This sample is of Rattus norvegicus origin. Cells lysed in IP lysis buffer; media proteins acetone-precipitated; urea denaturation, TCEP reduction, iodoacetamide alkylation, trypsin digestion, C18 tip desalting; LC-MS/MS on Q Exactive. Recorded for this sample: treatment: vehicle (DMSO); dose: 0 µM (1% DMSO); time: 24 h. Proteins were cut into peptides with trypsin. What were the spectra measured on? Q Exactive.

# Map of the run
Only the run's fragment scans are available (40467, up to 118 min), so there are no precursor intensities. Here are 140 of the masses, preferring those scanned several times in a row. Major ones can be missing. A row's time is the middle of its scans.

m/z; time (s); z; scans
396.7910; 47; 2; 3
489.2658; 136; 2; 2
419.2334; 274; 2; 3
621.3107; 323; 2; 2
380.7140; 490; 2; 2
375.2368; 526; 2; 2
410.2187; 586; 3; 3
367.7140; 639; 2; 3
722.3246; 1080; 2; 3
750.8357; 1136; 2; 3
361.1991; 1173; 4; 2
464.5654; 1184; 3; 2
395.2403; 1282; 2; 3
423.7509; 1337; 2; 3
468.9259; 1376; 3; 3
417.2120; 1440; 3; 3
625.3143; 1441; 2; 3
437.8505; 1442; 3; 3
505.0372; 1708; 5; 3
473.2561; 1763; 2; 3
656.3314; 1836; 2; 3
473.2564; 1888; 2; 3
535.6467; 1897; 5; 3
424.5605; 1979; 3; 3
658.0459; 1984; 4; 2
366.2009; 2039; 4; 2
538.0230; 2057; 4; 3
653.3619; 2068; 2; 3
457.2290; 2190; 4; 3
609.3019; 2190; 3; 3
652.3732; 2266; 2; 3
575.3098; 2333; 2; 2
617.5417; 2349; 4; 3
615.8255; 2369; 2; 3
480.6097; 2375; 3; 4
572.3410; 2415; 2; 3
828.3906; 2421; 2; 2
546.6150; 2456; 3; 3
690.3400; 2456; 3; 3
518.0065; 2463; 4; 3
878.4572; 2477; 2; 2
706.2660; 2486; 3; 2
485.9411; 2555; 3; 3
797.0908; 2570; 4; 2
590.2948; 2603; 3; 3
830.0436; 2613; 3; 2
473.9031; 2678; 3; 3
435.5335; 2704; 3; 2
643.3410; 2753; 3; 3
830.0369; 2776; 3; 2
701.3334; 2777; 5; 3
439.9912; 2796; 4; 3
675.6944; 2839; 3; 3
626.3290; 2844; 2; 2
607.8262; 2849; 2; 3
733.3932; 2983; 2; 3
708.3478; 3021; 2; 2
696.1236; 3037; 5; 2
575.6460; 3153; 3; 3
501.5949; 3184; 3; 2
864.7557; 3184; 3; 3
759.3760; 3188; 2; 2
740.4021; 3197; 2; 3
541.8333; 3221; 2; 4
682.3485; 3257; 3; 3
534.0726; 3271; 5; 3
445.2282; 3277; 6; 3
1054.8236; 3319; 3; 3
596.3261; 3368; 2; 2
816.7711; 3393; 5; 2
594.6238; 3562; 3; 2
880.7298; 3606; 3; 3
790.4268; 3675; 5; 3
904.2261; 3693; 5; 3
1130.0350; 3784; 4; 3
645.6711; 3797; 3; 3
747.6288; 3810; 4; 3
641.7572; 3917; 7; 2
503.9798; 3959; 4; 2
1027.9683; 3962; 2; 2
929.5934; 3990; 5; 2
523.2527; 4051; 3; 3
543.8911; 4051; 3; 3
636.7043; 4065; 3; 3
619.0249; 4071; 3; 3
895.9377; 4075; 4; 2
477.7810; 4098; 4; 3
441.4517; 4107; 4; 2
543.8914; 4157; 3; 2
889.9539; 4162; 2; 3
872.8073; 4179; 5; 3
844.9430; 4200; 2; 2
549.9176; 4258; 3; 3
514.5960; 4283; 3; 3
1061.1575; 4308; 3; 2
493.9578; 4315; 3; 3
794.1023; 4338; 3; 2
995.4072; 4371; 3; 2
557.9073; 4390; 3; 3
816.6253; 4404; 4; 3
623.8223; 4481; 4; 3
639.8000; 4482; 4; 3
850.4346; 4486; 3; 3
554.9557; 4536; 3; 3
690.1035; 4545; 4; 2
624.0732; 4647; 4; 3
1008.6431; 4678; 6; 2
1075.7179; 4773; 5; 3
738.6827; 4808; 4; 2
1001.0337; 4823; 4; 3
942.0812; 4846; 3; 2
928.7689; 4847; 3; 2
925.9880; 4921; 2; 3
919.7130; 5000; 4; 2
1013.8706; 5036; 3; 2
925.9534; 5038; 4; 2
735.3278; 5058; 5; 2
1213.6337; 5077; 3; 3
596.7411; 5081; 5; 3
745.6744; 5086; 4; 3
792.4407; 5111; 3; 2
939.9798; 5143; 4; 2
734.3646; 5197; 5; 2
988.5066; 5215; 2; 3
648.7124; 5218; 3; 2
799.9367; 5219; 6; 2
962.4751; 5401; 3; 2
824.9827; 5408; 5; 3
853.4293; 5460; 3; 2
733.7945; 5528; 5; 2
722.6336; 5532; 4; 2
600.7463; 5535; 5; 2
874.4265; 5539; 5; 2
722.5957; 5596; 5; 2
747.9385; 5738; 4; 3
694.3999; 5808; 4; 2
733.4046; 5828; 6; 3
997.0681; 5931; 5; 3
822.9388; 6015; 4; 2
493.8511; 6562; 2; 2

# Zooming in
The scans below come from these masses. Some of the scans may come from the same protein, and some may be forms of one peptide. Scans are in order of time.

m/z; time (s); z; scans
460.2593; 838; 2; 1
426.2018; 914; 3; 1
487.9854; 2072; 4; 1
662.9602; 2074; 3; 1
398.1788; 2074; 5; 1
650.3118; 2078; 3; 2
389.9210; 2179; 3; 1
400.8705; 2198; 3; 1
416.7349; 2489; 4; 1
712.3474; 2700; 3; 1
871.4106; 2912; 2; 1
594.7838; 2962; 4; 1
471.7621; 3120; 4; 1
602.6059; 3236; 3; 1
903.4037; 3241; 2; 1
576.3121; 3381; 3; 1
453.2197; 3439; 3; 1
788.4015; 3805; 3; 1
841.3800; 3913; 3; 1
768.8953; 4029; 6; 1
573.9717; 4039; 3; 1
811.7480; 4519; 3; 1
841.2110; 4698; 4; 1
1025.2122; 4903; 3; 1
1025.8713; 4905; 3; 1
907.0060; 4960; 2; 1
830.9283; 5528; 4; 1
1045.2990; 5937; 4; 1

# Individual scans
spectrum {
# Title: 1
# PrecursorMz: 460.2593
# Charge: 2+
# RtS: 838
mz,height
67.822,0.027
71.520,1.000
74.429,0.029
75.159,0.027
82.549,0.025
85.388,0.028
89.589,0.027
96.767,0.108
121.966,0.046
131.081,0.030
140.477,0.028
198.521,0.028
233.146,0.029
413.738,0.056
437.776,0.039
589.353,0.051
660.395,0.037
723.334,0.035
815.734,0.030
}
Assigned peaks: 589.353 y_5 | 660.395 y_6 +A | 131.081 a_2
Proposed peptides:
#1 GTTAVLTEK | high
Source protein: Proteasome subunit beta type-7 (Psmb7, Q9JHW0)

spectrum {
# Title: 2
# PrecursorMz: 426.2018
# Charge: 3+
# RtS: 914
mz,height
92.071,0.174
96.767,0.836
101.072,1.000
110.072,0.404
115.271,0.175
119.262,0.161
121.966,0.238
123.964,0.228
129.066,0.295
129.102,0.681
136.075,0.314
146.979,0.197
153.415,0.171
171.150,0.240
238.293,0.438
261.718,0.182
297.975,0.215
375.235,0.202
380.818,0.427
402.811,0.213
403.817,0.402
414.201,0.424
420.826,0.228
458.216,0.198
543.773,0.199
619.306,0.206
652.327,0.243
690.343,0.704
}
Assigned peaks: 375.235 y_3 +SIR | 619.306 y_5 +ED | 690.343 y_6 +A | 414.201 y_7^2 +H | 129.066 b_2 +GA | 101.072 a_2 | 110.072 imm H | 136.075 imm Y
Proposed peptides:
#1 GAAYSHAEDSIR | high
Source protein: 2-hydroxyacyl-CoA lyase 1 (Hacl1, Q8CHM7)

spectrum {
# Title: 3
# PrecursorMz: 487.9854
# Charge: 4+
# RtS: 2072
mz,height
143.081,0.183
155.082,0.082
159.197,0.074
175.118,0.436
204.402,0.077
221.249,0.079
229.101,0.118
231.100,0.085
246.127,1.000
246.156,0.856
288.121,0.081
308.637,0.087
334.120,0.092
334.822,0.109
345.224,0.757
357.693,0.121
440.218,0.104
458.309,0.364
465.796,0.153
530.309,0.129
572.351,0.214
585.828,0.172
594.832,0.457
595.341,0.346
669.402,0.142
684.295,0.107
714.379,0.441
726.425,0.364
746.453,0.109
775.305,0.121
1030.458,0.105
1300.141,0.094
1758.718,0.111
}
Assigned peaks: 175.118 y_1 +R | 246.156 y_2 +A | 345.224 y_3 +V | 458.309 y_4 +L | 572.351 y_5 +N | 669.402 y_6 +P | 726.425 y_7 +G | 143.081 b_2 +AA | 775.305 b_7 | 155.082 int GP | 288.121 int TEG
Proposed peptides:
#1 AADKDNC(+57.02)FATEGPNLVAR | very high
Source protein: Albumin (Alb, P02770)

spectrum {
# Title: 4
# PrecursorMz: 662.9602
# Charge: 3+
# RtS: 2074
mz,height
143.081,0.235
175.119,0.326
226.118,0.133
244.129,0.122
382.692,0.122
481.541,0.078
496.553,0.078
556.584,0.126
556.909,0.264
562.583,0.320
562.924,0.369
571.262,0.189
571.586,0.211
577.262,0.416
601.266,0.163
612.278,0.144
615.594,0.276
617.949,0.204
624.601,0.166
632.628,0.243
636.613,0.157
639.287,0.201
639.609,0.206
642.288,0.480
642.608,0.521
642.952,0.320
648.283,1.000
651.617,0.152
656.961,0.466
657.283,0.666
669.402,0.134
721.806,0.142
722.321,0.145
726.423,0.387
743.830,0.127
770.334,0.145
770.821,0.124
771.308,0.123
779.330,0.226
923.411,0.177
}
Assigned peaks: 175.119 y_1 +R | 669.402 y_6 | 726.423 y_7 +G | 743.830 y_13^2 | 577.262 y_15^3 +KD | 143.081 b_2 +AA | 656.961 precursor-18^3 | 657.283 precursor-17^3
Proposed peptides:
#1 AADKDNC(+57.02)FATEGPNLVAR and a calcium ion in place of two protons (+37.947 Da), position not fixed by the fragments | low
Source protein: Albumin (Alb, P02770), if the peptide is right

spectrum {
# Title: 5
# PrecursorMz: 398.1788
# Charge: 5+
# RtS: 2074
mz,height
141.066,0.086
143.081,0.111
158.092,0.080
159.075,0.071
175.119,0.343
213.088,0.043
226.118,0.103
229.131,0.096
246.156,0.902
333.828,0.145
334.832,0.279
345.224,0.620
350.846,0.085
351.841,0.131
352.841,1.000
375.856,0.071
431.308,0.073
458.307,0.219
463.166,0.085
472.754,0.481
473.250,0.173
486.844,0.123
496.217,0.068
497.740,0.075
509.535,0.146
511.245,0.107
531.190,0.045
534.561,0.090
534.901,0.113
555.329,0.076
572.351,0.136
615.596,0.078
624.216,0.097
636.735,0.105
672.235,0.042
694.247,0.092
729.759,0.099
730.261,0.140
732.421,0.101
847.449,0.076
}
Assigned peaks: 175.119 y_1 +R | 246.156 y_2 +A | 345.224 y_3 +V | 458.307 y_4 +L | 572.351 y_5 +N | 615.596 y_16^3 | 143.081 b_2 +AA | 158.092 y_1-17 | 229.131 y_2-17 | 555.329 y_5-17
Proposed peptides:
#1 AADKDNC(+57.02)FATEGPNLVAR with a calcium ion in place of two protons (+37.947 Da); the site is not settled | low
Source protein: Albumin (Alb, P02770), if the peptide is right

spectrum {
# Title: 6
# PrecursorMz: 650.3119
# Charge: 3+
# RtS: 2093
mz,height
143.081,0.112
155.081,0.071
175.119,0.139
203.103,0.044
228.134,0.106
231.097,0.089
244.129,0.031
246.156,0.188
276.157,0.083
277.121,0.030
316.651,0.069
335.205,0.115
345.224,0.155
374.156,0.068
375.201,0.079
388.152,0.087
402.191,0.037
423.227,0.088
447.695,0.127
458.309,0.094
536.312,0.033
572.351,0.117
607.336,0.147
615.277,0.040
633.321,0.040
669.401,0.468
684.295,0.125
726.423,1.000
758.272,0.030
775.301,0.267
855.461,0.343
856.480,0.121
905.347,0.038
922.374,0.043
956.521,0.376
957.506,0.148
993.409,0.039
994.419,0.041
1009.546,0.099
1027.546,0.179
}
Same neutral mass as scan 3, in a different charge state and at about the same time. Shared peaks include scan 3's b_7, y_1, y_2, y_3, y_4, y_5, y_6 and y_7.
Assigned peaks: 175.119 y_1 +R | 246.156 y_2 +A | 345.224 y_3 +V | 458.309 y_4 +L | 572.351 y_5 +N | 669.401 y_6 +P | 335.205 y_6^2 | 726.423 y_7 +G | 855.461 y_8 +E | 956.521 y_9 +T | 1027.546 y_10 +A | 143.081 b_2 +AA | 615.277 b_6 | 775.301 b_7 +C(+57.02) | 388.152 b_7^2 | 922.374 b_8 +F | 993.409 b_9 +A | 1009.546 y_10-18 | 758.272 b_7-17 | 905.347 b_8-17 | 155.081 int GP | 203.103 int TE-28 | 228.134 int NL | 231.097 int TE | 244.129 int DK | 994.419 b_9+i
Proposed peptides:
#1 AADKDNC(+57.02)FATEGPNLVAR | very high
Source protein: Albumin (Alb, P02770)

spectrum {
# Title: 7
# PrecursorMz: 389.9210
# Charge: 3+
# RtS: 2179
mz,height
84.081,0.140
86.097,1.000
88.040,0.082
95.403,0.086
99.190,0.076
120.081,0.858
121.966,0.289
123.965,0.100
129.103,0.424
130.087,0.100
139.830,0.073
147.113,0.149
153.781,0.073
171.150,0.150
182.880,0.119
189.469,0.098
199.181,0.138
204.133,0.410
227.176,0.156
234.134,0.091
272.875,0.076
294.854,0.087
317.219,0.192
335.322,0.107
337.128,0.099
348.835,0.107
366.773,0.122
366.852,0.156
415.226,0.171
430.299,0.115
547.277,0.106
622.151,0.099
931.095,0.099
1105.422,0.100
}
Assigned peaks: 147.113 y_1 +K | 204.133 y_2 +G | 317.219 y_3 +I | 430.299 y_4 +I | 415.226 b_4 | 129.103 y_1-18 | 130.087 y_1-17 | 84.081 imm K-17 | 86.097 imm L/I
Proposed peptides:
#1 SAKQPLLIIGK | very high
Source protein: 2-hydroxyacyl-CoA lyase 1 (Hacl1, Q8CHM7)

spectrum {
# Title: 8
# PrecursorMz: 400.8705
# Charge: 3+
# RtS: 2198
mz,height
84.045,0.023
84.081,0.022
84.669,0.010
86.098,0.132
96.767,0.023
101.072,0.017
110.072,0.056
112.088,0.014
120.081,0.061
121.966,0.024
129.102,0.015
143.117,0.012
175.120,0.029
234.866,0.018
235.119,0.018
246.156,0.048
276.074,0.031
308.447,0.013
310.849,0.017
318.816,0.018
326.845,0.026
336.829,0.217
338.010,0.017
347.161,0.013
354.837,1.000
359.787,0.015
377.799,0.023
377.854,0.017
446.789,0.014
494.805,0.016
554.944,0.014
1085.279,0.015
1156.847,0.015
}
Assigned peaks: no ion series assigned
Proposed peptides: none found

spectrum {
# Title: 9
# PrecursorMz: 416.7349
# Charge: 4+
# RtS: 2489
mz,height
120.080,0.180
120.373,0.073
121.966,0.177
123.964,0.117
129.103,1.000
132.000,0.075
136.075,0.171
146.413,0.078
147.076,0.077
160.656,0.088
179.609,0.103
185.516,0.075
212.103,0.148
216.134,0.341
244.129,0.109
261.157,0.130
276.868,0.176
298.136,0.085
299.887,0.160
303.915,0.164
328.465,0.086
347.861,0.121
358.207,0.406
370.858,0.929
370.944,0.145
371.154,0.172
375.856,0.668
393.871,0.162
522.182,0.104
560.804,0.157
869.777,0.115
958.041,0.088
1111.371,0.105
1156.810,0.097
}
Assigned peaks: 261.157 y_2 +NK | 358.207 y_3 +P | 179.609 y_3^2 | 216.134 b_2 +SK | 560.804 b_9^2 | 129.103 y_1-18 | 244.129 y_2-17 | 120.080 imm F | 136.075 imm Y
Proposed peptides:
#1 SKLDFLRPYSVPNK | high
Source protein: Proteasome subunit beta type-7 (Psmb7, Q9JHW0)

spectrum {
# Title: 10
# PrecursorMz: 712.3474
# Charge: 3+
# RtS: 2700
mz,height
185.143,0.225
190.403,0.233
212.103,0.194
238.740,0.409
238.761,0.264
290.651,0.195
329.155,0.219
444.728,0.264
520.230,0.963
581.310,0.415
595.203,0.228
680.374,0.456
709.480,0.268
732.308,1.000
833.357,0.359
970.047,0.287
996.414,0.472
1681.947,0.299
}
Assigned peaks: 520.230 y_4 | 732.308 y_6 +PD | 833.357 y_7 +T | 996.414 y_8 +Y | 581.310 b_6 | 680.374 b_7 +V
Proposed peptides:
#1 TATHAVVFAQLYTPDGQC(+57.02)R | high
Source protein: Peroxisomal acyl-coenzyme A oxidase 3 (Acox3, Q63448)

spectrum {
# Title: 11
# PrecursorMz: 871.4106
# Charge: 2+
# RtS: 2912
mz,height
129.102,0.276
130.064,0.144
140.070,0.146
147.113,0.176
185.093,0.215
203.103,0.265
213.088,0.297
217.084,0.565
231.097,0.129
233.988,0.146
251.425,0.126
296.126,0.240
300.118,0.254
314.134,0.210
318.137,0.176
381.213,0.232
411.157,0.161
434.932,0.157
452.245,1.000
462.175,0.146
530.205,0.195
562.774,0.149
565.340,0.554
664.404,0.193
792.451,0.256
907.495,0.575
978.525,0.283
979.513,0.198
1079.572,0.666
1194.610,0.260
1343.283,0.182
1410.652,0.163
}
Assigned peaks: 147.113 y_1 +K | 381.213 y_3 +SF | 452.245 y_4 +A | 565.340 y_5 +I | 664.404 y_6 +V | 792.451 y_7 +Q | 907.495 y_8 +D | 978.525 y_9 +A | 1079.572 y_10 +T | 1194.610 y_11 +D | 1410.652 y_13 +DT | 231.097 b_2 +ET | 129.102 y_1-18 | 213.088 b_2-18 | 314.134 b_3-18 | 530.205 b_5-18 | 203.103 a_2 | 217.084 int TD
Proposed peptides:
#1 ETTDTDTADQVIASFK | very high
Source protein: Alpha-actinin-4 (Actn4, Q9QXQ0)

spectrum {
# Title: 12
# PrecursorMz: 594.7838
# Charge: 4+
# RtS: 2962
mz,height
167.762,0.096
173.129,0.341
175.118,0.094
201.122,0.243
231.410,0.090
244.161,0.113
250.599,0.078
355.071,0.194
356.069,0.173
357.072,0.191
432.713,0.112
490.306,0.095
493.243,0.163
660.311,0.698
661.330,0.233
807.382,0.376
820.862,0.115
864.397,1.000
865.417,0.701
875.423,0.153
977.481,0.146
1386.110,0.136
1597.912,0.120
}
Assigned peaks: 175.118 y_1 +R | 660.311 y_6 | 807.382 y_7 +F | 864.397 y_8 +G | 432.713 y_8^2 | 977.481 y_9 +L | 201.122 b_2 +LS | 875.423 y_15-18^2 | 173.129 a_2
Proposed peptides:
#1 LSDSGFKLTC(+57.02)QC(+57.02)LGFGSGHFR via the M+2 peak | high
Source protein: Fibronectin (Fn1, P04937)

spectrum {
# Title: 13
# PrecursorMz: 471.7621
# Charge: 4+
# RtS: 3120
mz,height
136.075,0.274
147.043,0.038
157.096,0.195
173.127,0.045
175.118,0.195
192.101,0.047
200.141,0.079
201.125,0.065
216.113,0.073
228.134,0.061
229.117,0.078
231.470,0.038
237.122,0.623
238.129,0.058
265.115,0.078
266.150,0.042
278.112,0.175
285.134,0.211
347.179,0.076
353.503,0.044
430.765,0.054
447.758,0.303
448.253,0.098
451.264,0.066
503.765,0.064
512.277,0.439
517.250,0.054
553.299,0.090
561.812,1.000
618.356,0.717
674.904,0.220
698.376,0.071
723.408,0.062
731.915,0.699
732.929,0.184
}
Assigned peaks: 175.118 y_1 +R | 447.758 y_7^2 | 512.277 y_8^2 +E | 561.812 y_9^2 +V | 618.356 y_10^2 +I | 674.904 y_11^2 +I | 731.915 y_12^2 +N | 157.096 b_2 +GV | 347.179 y_5-17^2 | 503.765 y_8-17^2 | 553.299 y_9-17^2 | 723.408 y_12-17^2 | 517.250 b_5-18 | 200.141 int NI-28 | 201.125 int VT | 228.134 int NI | 229.117 int VE | 278.112 int YN | 136.075 imm Y
Proposed peptides:
#1 GVTYNIIVEALHNQRR via the M+1 peak | very high
Source protein: Fibronectin (Fn1, P04937)

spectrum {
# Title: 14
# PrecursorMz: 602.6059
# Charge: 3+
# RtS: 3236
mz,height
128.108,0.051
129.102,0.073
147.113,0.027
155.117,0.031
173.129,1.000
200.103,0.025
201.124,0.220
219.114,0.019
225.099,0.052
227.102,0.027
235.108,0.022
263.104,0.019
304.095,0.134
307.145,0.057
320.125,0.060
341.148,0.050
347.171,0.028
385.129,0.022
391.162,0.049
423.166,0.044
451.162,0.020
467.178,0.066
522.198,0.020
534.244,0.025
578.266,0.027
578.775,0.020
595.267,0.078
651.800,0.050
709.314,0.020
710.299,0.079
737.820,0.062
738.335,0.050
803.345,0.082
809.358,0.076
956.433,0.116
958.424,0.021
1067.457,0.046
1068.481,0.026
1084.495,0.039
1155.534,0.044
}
Assigned peaks: 147.113 y_1 +K | 307.145 y_2 +C(+57.02) | 467.178 y_3 +C(+57.02) | 595.267 y_4 +K | 710.299 y_5 +D | 809.358 y_6 +V | 956.433 y_7 +F | 1084.495 y_8 +Q | 1155.534 y_9 +A | 578.266 y_9^2 | 651.800 y_10^2 +F | 709.314 y_11^2 +D | 737.820 y_12^2 +G | 803.345 y_13^2 +M | 201.124 b_2 +TV | 129.102 y_1-18 | 1067.457 y_8-17 | 534.244 y_8-17^2 | 173.129 a_2 | 200.103 int AQ | 219.114 int FA | 235.108 int DF-28 | 263.104 int DF | 304.095 int MGD | 320.125 int GDF | 347.171 int FAQ | 391.162 int GDFA | 451.162 int MGDF
Proposed peptides:
#1 TVMGDFAQFVDKC(+57.02)C(+57.02)K | very high
Source protein: Albumin (Alb, P02770)

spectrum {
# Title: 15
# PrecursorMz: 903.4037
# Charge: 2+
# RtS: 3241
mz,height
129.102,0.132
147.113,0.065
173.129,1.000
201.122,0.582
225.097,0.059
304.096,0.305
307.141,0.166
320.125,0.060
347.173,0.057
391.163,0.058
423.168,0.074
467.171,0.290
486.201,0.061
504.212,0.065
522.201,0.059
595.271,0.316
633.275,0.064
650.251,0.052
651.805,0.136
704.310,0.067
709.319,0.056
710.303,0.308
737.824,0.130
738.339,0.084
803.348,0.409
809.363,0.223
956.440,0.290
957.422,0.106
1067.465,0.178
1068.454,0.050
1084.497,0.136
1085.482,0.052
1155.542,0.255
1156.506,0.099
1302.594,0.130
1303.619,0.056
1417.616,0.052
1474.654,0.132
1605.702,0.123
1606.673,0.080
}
Same neutral mass as scan 14, in a different charge state and at about the same time. Shared peaks include scan 14's y_6, y_7, y_8, y_9, y_10^2, y_11^2, y_12^2 and y_13^2.
Assigned peaks: 147.113 y_1 +K | 307.141 y_2 +C(+57.02) | 467.171 y_3 +C(+57.02) | 595.271 y_4 +K | 710.303 y_5 +D | 809.363 y_6 +V | 956.440 y_7 +F | 1084.497 y_8 +Q | 1155.542 y_9 +A | 1302.594 y_10 +F | 651.805 y_10^2 | 1417.616 y_11 +D | 709.319 y_11^2 | 1474.654 y_12 +G | 737.824 y_12^2 | 1605.702 y_13 +M | 803.348 y_13^2 | 201.122 b_2 +TV | 504.212 b_5 +MGD | 129.102 y_1-18 | 1067.465 y_8-17 | 486.201 b_5-18 | 633.275 b_6-18 | 704.310 b_7-18 | 173.129 a_2 | 304.096 int MGD | 320.125 int GDF | 347.173 int FAQ | 391.163 int GDFA
Proposed peptides:
#1 TVMGDFAQFVDKC(+57.02)C(+57.02)K | very high
Source protein: Albumin (Alb, P02770)

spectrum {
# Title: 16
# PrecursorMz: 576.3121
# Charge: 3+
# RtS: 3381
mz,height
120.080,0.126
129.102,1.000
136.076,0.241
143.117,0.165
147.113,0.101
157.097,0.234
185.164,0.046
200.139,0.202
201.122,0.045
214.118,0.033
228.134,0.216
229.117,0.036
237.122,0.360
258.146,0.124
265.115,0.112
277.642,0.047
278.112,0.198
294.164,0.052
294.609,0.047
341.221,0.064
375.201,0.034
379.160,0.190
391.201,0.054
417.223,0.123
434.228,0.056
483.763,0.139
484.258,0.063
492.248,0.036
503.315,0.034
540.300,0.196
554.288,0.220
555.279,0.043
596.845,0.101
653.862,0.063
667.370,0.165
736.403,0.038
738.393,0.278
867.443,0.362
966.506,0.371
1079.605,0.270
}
Assigned peaks: 417.223 y_3 +NQR | 554.288 y_4 +H | 277.642 y_4^2 | 667.370 y_5 +L | 738.393 y_6 +A | 867.443 y_7 +E | 434.228 y_7^2 | 966.506 y_8 +V | 483.763 y_8^2 | 1079.605 y_9 +I | 540.300 y_9^2 | 596.845 y_10^2 +I | 653.862 y_11^2 +N | 157.097 b_2 +GV | 258.146 b_3 +T | 129.102 a_2 | 200.139 int NI-28 | 201.122 int VT | 228.134 int NI | 229.117 int VE | 278.112 int YN | 341.221 int NII | 379.160 int TYN | 391.201 int YNI | 492.248 int TYNI | 136.076 imm Y
Proposed peptides:
#1 GVTYNIIVEALHNQR | very high
Source protein: Fibronectin (Fn1, P04937)

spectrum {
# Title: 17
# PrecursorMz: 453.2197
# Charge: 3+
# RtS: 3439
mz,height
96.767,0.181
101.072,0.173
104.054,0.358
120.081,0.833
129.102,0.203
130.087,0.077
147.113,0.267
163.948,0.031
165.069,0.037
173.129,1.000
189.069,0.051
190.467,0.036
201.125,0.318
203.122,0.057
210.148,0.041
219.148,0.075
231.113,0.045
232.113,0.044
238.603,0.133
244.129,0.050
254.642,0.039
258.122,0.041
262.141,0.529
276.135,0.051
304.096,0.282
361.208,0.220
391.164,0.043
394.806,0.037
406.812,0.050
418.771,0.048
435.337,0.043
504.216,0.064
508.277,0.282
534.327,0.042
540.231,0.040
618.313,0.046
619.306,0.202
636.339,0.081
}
Compared with scan 15, this peptide measures about 448.16 Da lighter. Shared peaks include that scan's b_2, b_5 and y_1. Shifted by that mass: that scan's y_5 to 262.141 (y_2 here), y_6 to 361.208 (y_3 here), y_7 to 508.277 (y_4 here), y_8 to 636.339 (y_5 here).
Assigned peaks: 147.113 y_1 +K | 262.141 y_2 +D | 361.208 y_3 +V | 508.277 y_4 +F | 254.642 y_4^2 | 636.339 y_5 +Q | 201.125 b_2 +TV | 504.216 b_5 +MGD | 129.102 y_1-18 | 130.087 y_1-17 | 244.129 y_2-18 | 619.306 y_5-17 | 173.129 a_2 | 189.069 int MG | 276.135 int QF | 304.096 int MGD | 391.164 int GDFA | 101.072 imm Q | 104.054 imm M | 120.081 imm F
Proposed peptides:
#1 TVMGDFAQFVDK | very high
Source protein: Albumin (Alb, P02770)

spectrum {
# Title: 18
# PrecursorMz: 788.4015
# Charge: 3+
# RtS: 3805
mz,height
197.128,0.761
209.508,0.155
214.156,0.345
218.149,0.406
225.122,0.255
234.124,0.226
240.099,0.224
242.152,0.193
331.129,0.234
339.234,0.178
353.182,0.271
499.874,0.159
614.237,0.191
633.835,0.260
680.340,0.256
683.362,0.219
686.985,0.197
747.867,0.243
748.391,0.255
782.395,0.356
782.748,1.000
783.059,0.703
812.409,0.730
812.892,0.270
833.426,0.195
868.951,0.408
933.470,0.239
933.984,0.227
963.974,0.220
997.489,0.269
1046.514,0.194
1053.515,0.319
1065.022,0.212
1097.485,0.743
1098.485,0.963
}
Assigned peaks: 218.149 y_2 +AK | 680.340 y_6 | 633.835 y_11^2 | 683.362 y_12^2 +V | 812.409 y_14^2 +EE | 868.951 y_15^2 +L | 933.470 y_16^2 +E | 997.489 y_17^2 +Q | 242.152 b_2 +QL | 225.122 b_2-17 | 353.182 b_3-17 | 833.426 b_14-18^2 | 963.974 b_16-17^2 | 1065.022 b_18-17^2 | 214.156 a_2 | 782.395 precursor-18^3
Proposed peptides:
#1 QLQQELEEVSTRLEPYMAAK | high
Source protein: Apolipoprotein A-V (Apoa5, Q9QUH3)

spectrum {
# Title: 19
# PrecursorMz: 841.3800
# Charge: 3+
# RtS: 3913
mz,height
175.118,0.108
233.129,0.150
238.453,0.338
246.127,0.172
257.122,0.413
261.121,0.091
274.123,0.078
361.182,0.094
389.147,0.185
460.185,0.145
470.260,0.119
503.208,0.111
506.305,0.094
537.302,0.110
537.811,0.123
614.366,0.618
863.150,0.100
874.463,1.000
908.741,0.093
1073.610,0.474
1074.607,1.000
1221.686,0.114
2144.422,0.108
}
Assigned peaks: no ion series assigned
Proposed peptides: unknown

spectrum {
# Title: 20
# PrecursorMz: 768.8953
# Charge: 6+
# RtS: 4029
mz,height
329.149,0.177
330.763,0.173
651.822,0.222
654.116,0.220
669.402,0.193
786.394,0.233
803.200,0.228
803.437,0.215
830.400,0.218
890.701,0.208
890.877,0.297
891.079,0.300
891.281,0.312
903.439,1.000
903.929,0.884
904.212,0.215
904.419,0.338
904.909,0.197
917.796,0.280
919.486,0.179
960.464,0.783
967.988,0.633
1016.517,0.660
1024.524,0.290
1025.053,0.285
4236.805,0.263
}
Assigned peaks: 786.394 y_6 | 903.929 y_14^2 | 960.464 y_15^2 +I | 803.437 b_7
Proposed peptides:
#1 SIVDYKPNLDLLEQQHQLIQEALIFDN(+0.98)KHTNYTMEHLR | very low
#2 SIVDYKPNLDLLEQQHQLIQEALIFDNKHTN(+0.98)YTMEHLR | very low
#3 SIVDYKPNLDLLEQQHQLIQEALIFDNKHTNYTMEHLR via the M+1 peak | very low
The extra dalton could be deamidation or an isotope peak.
Source protein: Alpha-actinin-4 (Actn4, Q9QXQ0), if the peptide is right

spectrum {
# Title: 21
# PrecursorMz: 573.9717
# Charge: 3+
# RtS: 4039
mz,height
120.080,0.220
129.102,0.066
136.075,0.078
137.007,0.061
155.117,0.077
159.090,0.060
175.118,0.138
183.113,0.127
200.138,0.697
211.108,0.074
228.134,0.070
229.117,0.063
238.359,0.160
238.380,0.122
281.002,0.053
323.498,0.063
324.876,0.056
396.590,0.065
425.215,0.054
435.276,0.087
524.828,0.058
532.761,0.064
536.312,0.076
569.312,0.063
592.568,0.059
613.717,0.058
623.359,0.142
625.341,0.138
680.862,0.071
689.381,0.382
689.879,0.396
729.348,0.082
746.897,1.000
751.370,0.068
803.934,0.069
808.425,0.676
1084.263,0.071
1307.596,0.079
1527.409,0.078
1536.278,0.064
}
Assigned peaks: 175.118 y_1 +R | 435.276 y_3 +FI | 536.312 y_4 +T | 623.359 y_5 +S | 625.341 y_10^2 | 689.381 y_11^2 +Q | 746.897 y_12^2 +D | 228.134 b_2 +NL | 680.862 y_11-17^2 | 211.108 b_2-17 | 200.138 a_2 | 229.117 int LD | 120.080 imm F | 689.879 y_11^2+i
Proposed peptides:
#1 NLDQLRDELSTFIR | very high
Source protein: Apolipoprotein A-V (Apoa5, Q9QUH3)

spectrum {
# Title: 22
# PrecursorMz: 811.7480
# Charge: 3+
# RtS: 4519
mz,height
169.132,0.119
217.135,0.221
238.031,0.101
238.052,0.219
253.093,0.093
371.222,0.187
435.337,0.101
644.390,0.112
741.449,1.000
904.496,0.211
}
Assigned peaks: 644.390 y_5 | 741.449 y_6 +P | 371.222 y_6^2 | 904.496 y_7 +Y | 217.135 a_2 | 253.093 int HD
Proposed peptides:
#1 LMQIFWHDGAESLYPAVWLR via the M+1 peak | low
Source protein: Gamma-butyrobetaine dioxygenase (Bbox1, Q9QZU7), if the peptide is right

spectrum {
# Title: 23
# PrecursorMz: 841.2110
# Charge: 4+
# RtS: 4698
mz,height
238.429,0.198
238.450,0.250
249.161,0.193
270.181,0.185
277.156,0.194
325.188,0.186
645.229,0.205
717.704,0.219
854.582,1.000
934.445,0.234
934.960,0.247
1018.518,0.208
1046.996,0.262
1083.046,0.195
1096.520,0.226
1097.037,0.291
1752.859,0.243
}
Assigned peaks: 277.156 b_2 +LY | 1752.859 b_15 | 934.445 b_16^2 +D | 1046.996 b_18^2 +PQ | 1096.520 b_19^2 +V | 249.161 a_2
Proposed peptides:
#1 LYIDSYEKDAAKINQDPQVMLAPLISIALK via the M+1 peak | low
Source protein: Phosphoglucomutase-1 (Pgm1, P38652), if the peptide is right

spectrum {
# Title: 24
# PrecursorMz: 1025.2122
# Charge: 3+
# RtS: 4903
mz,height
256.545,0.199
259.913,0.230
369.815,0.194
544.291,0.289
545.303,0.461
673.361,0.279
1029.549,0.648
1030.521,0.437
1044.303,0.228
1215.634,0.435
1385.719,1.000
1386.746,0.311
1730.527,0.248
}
Assigned peaks: 545.303 y_4 | 673.361 y_5 +Q | 1215.634 y_10 | 1385.719 y_12 +GL | 544.291 b_9^2
Proposed peptides:
#1 QQLKPYTVELMEQVGLSVQDLQEQLR via the M+1 peak | low
Source protein: Apolipoprotein A-V (Apoa5, Q9QUH3), if the peptide is right

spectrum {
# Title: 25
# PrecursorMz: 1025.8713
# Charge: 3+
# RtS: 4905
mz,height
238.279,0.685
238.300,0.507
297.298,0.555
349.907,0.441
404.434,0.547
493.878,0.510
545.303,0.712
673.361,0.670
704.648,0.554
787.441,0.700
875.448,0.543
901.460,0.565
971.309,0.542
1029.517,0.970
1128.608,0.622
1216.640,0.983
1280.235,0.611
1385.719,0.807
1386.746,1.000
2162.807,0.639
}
Assigned peaks: 545.303 y_4 | 673.361 y_5 +Q | 901.460 y_7 +DL | 1029.517 y_8 +Q | 1128.608 y_9 +V | 1385.719 y_12 +GLS
Proposed peptides:
#1 QQLKPYTVELMEQVGLSVQDLQEQLR via the M+3 peak | very low
#2 QQ(+0.98)LKPYTVELMEQVGLSVQDLQEQLR via the M+2 peak | very low
#3 QQLKPYTVELMEQ(+0.98)VGLSVQDLQEQLR via the M+2 peak | very low
#4 Q(+0.98)QLKPYTVELMEQVGLSVQDLQEQLR via the M+2 peak | very low
The extra dalton could be deamidation or an isotope peak.
Source protein: Apolipoprotein A-V (Apoa5, Q9QUH3), if the peptide is right

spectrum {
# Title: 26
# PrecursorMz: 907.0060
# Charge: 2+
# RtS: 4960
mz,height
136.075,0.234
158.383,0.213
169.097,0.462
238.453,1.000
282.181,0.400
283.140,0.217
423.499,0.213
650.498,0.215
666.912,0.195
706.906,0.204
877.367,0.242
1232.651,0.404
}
Assigned peaks: no ion series assigned
Proposed peptides: unidentified

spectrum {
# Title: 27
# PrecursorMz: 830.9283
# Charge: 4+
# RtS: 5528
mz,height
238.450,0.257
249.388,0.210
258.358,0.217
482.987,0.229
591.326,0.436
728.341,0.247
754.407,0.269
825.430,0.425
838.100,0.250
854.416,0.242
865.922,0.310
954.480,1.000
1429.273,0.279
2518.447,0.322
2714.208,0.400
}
Assigned peaks: 591.326 y_5 | 754.407 y_6 +Y | 825.430 y_7 +A | 954.480 y_8 +E
Proposed peptides:
#1 QQFDLENKFKPFTVEIVDSVEAYATMLR via the M+2 peak | low
Source protein: Phosphoglucomutase-1 (Pgm1, P38652), if the peptide is right

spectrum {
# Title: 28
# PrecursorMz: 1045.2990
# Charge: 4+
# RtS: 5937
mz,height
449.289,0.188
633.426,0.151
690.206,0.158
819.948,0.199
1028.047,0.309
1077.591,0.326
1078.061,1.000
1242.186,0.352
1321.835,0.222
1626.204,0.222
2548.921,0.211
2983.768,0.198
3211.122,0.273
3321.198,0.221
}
Assigned peaks: 819.948 y_16^2 | 1028.047 y_20^2 | 1077.591 y_21^2 +V
Proposed peptides:
#1 VKVFQGNANYAENFIQSIVSTVEPALRQEATLVVGGDGR via the M+1 peak | low
Source protein: Phosphoglucomutase-1 (Pgm1, P38652), if the peptide is right

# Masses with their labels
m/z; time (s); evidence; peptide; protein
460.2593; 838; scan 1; GTTAVLTEK; Psmb7
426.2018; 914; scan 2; GAAYSHAEDSIR; Hacl1
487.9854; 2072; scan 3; AADKDNC(+57.02)FATEGPNLVAR; Alb
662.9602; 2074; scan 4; AADKDNC(+57.02)FATEGPNLVAR and a calcium ion in place of two protons (+37.947 Da), position not fixed by the fragments (only a guess); Alb, if the peptide is right
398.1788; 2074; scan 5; AADKDNC(+57.02)FATEGPNLVAR, carrying a calcium ion in place of two protons (+37.947 Da) at an undetermined site (only a guess); Alb, if the peptide is right
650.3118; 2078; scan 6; AADKDNC(+57.02)FATEGPNLVAR; Alb
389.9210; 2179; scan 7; SAKQPLLIIGK; Hacl1
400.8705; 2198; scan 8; unlabelled; -
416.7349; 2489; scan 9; SKLDFLRPYSVPNK; Psmb7
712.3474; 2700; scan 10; TATHAVVFAQLYTPDGQC(+57.02)R; Acox3
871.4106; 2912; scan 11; ETTDTDTADQVIASFK; Actn4
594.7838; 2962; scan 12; LSDSGFKLTC(+57.02)QC(+57.02)LGFGSGHFR via the M+2 peak; Fn1
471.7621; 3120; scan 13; GVTYNIIVEALHNQRR via the M+1 peak; Fn1
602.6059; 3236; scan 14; TVMGDFAQFVDKC(+57.02)C(+57.02)K; Alb
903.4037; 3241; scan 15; TVMGDFAQFVDKC(+57.02)C(+57.02)K; Alb
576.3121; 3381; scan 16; GVTYNIIVEALHNQR; Fn1
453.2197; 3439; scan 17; TVMGDFAQFVDK; Alb
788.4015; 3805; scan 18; QLQQELEEVSTRLEPYMAAK; Apoa5
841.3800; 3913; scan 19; unlabelled; -
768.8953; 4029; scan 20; SIVDYKPNLDLLEQQHQLIQEALIFDN(+0.98)KHTNYTMEHLR (only a guess); Actn4, if the peptide is right
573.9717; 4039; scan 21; NLDQLRDELSTFIR; Apoa5
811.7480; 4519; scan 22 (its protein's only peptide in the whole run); LMQIFWHDGAESLYPAVWLR via the M+1 peak (uncertain); Bbox1, if the peptide is right (rests on one peptide)
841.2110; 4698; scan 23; LYIDSYEKDAAKINQDPQVMLAPLISIALK via the M+1 peak (uncertain); Pgm1, if the peptide is right
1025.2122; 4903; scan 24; QQLKPYTVELMEQVGLSVQDLQEQLR via the M+1 peak (uncertain); Apoa5, if the peptide is right
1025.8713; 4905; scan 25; QQLKPYTVELMEQVGLSVQDLQEQLR via the M+3 peak (only a guess); Apoa5, if the peptide is right
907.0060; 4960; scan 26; unlabelled; -
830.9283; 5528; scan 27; QQFDLENKFKPFTVEIVDSVEAYATMLR via the M+2 peak (uncertain); Pgm1, if the peptide is right
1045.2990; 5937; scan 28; VKVFQGNANYAENFIQSIVSTVEPALRQEATLVVGGDGR via the M+1 peak (uncertain); Pgm1, if the peptide is right

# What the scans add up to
- Scans 1 and 9: 2 peptides of Proteasome subunit beta type-7 (Psmb7, Q9JHW0). These scans cover residues 224-237 and 250-258 of its 277 residues.
- Scans 2 and 7: 2 peptides of 2-hydroxyacyl-CoA lyase 1 (Hacl1, Q8CHM7). These scans cover residues 215-237 of its 581 residues.
- Scans 3, 6, 14, 15 and 17: 3 peptides of Albumin (Alb, P02770). These scans cover residues 570-602 of its 608 residues. Scans 4 and 5 may belong here too.
- Scans 12, 13 and 16: 3 peptides of Fibronectin (Fn1, P04937). These scans cover residues 2255-2270 and 2314-2334 of its 2477 residues.
- Scans 18 and 21: 2 peptides of Apolipoprotein A-V (Apoa5, Q9QUH3). These scans cover residues 90-109 and 244-257 of its 367 residues. Scans 24 and 25 may belong here too.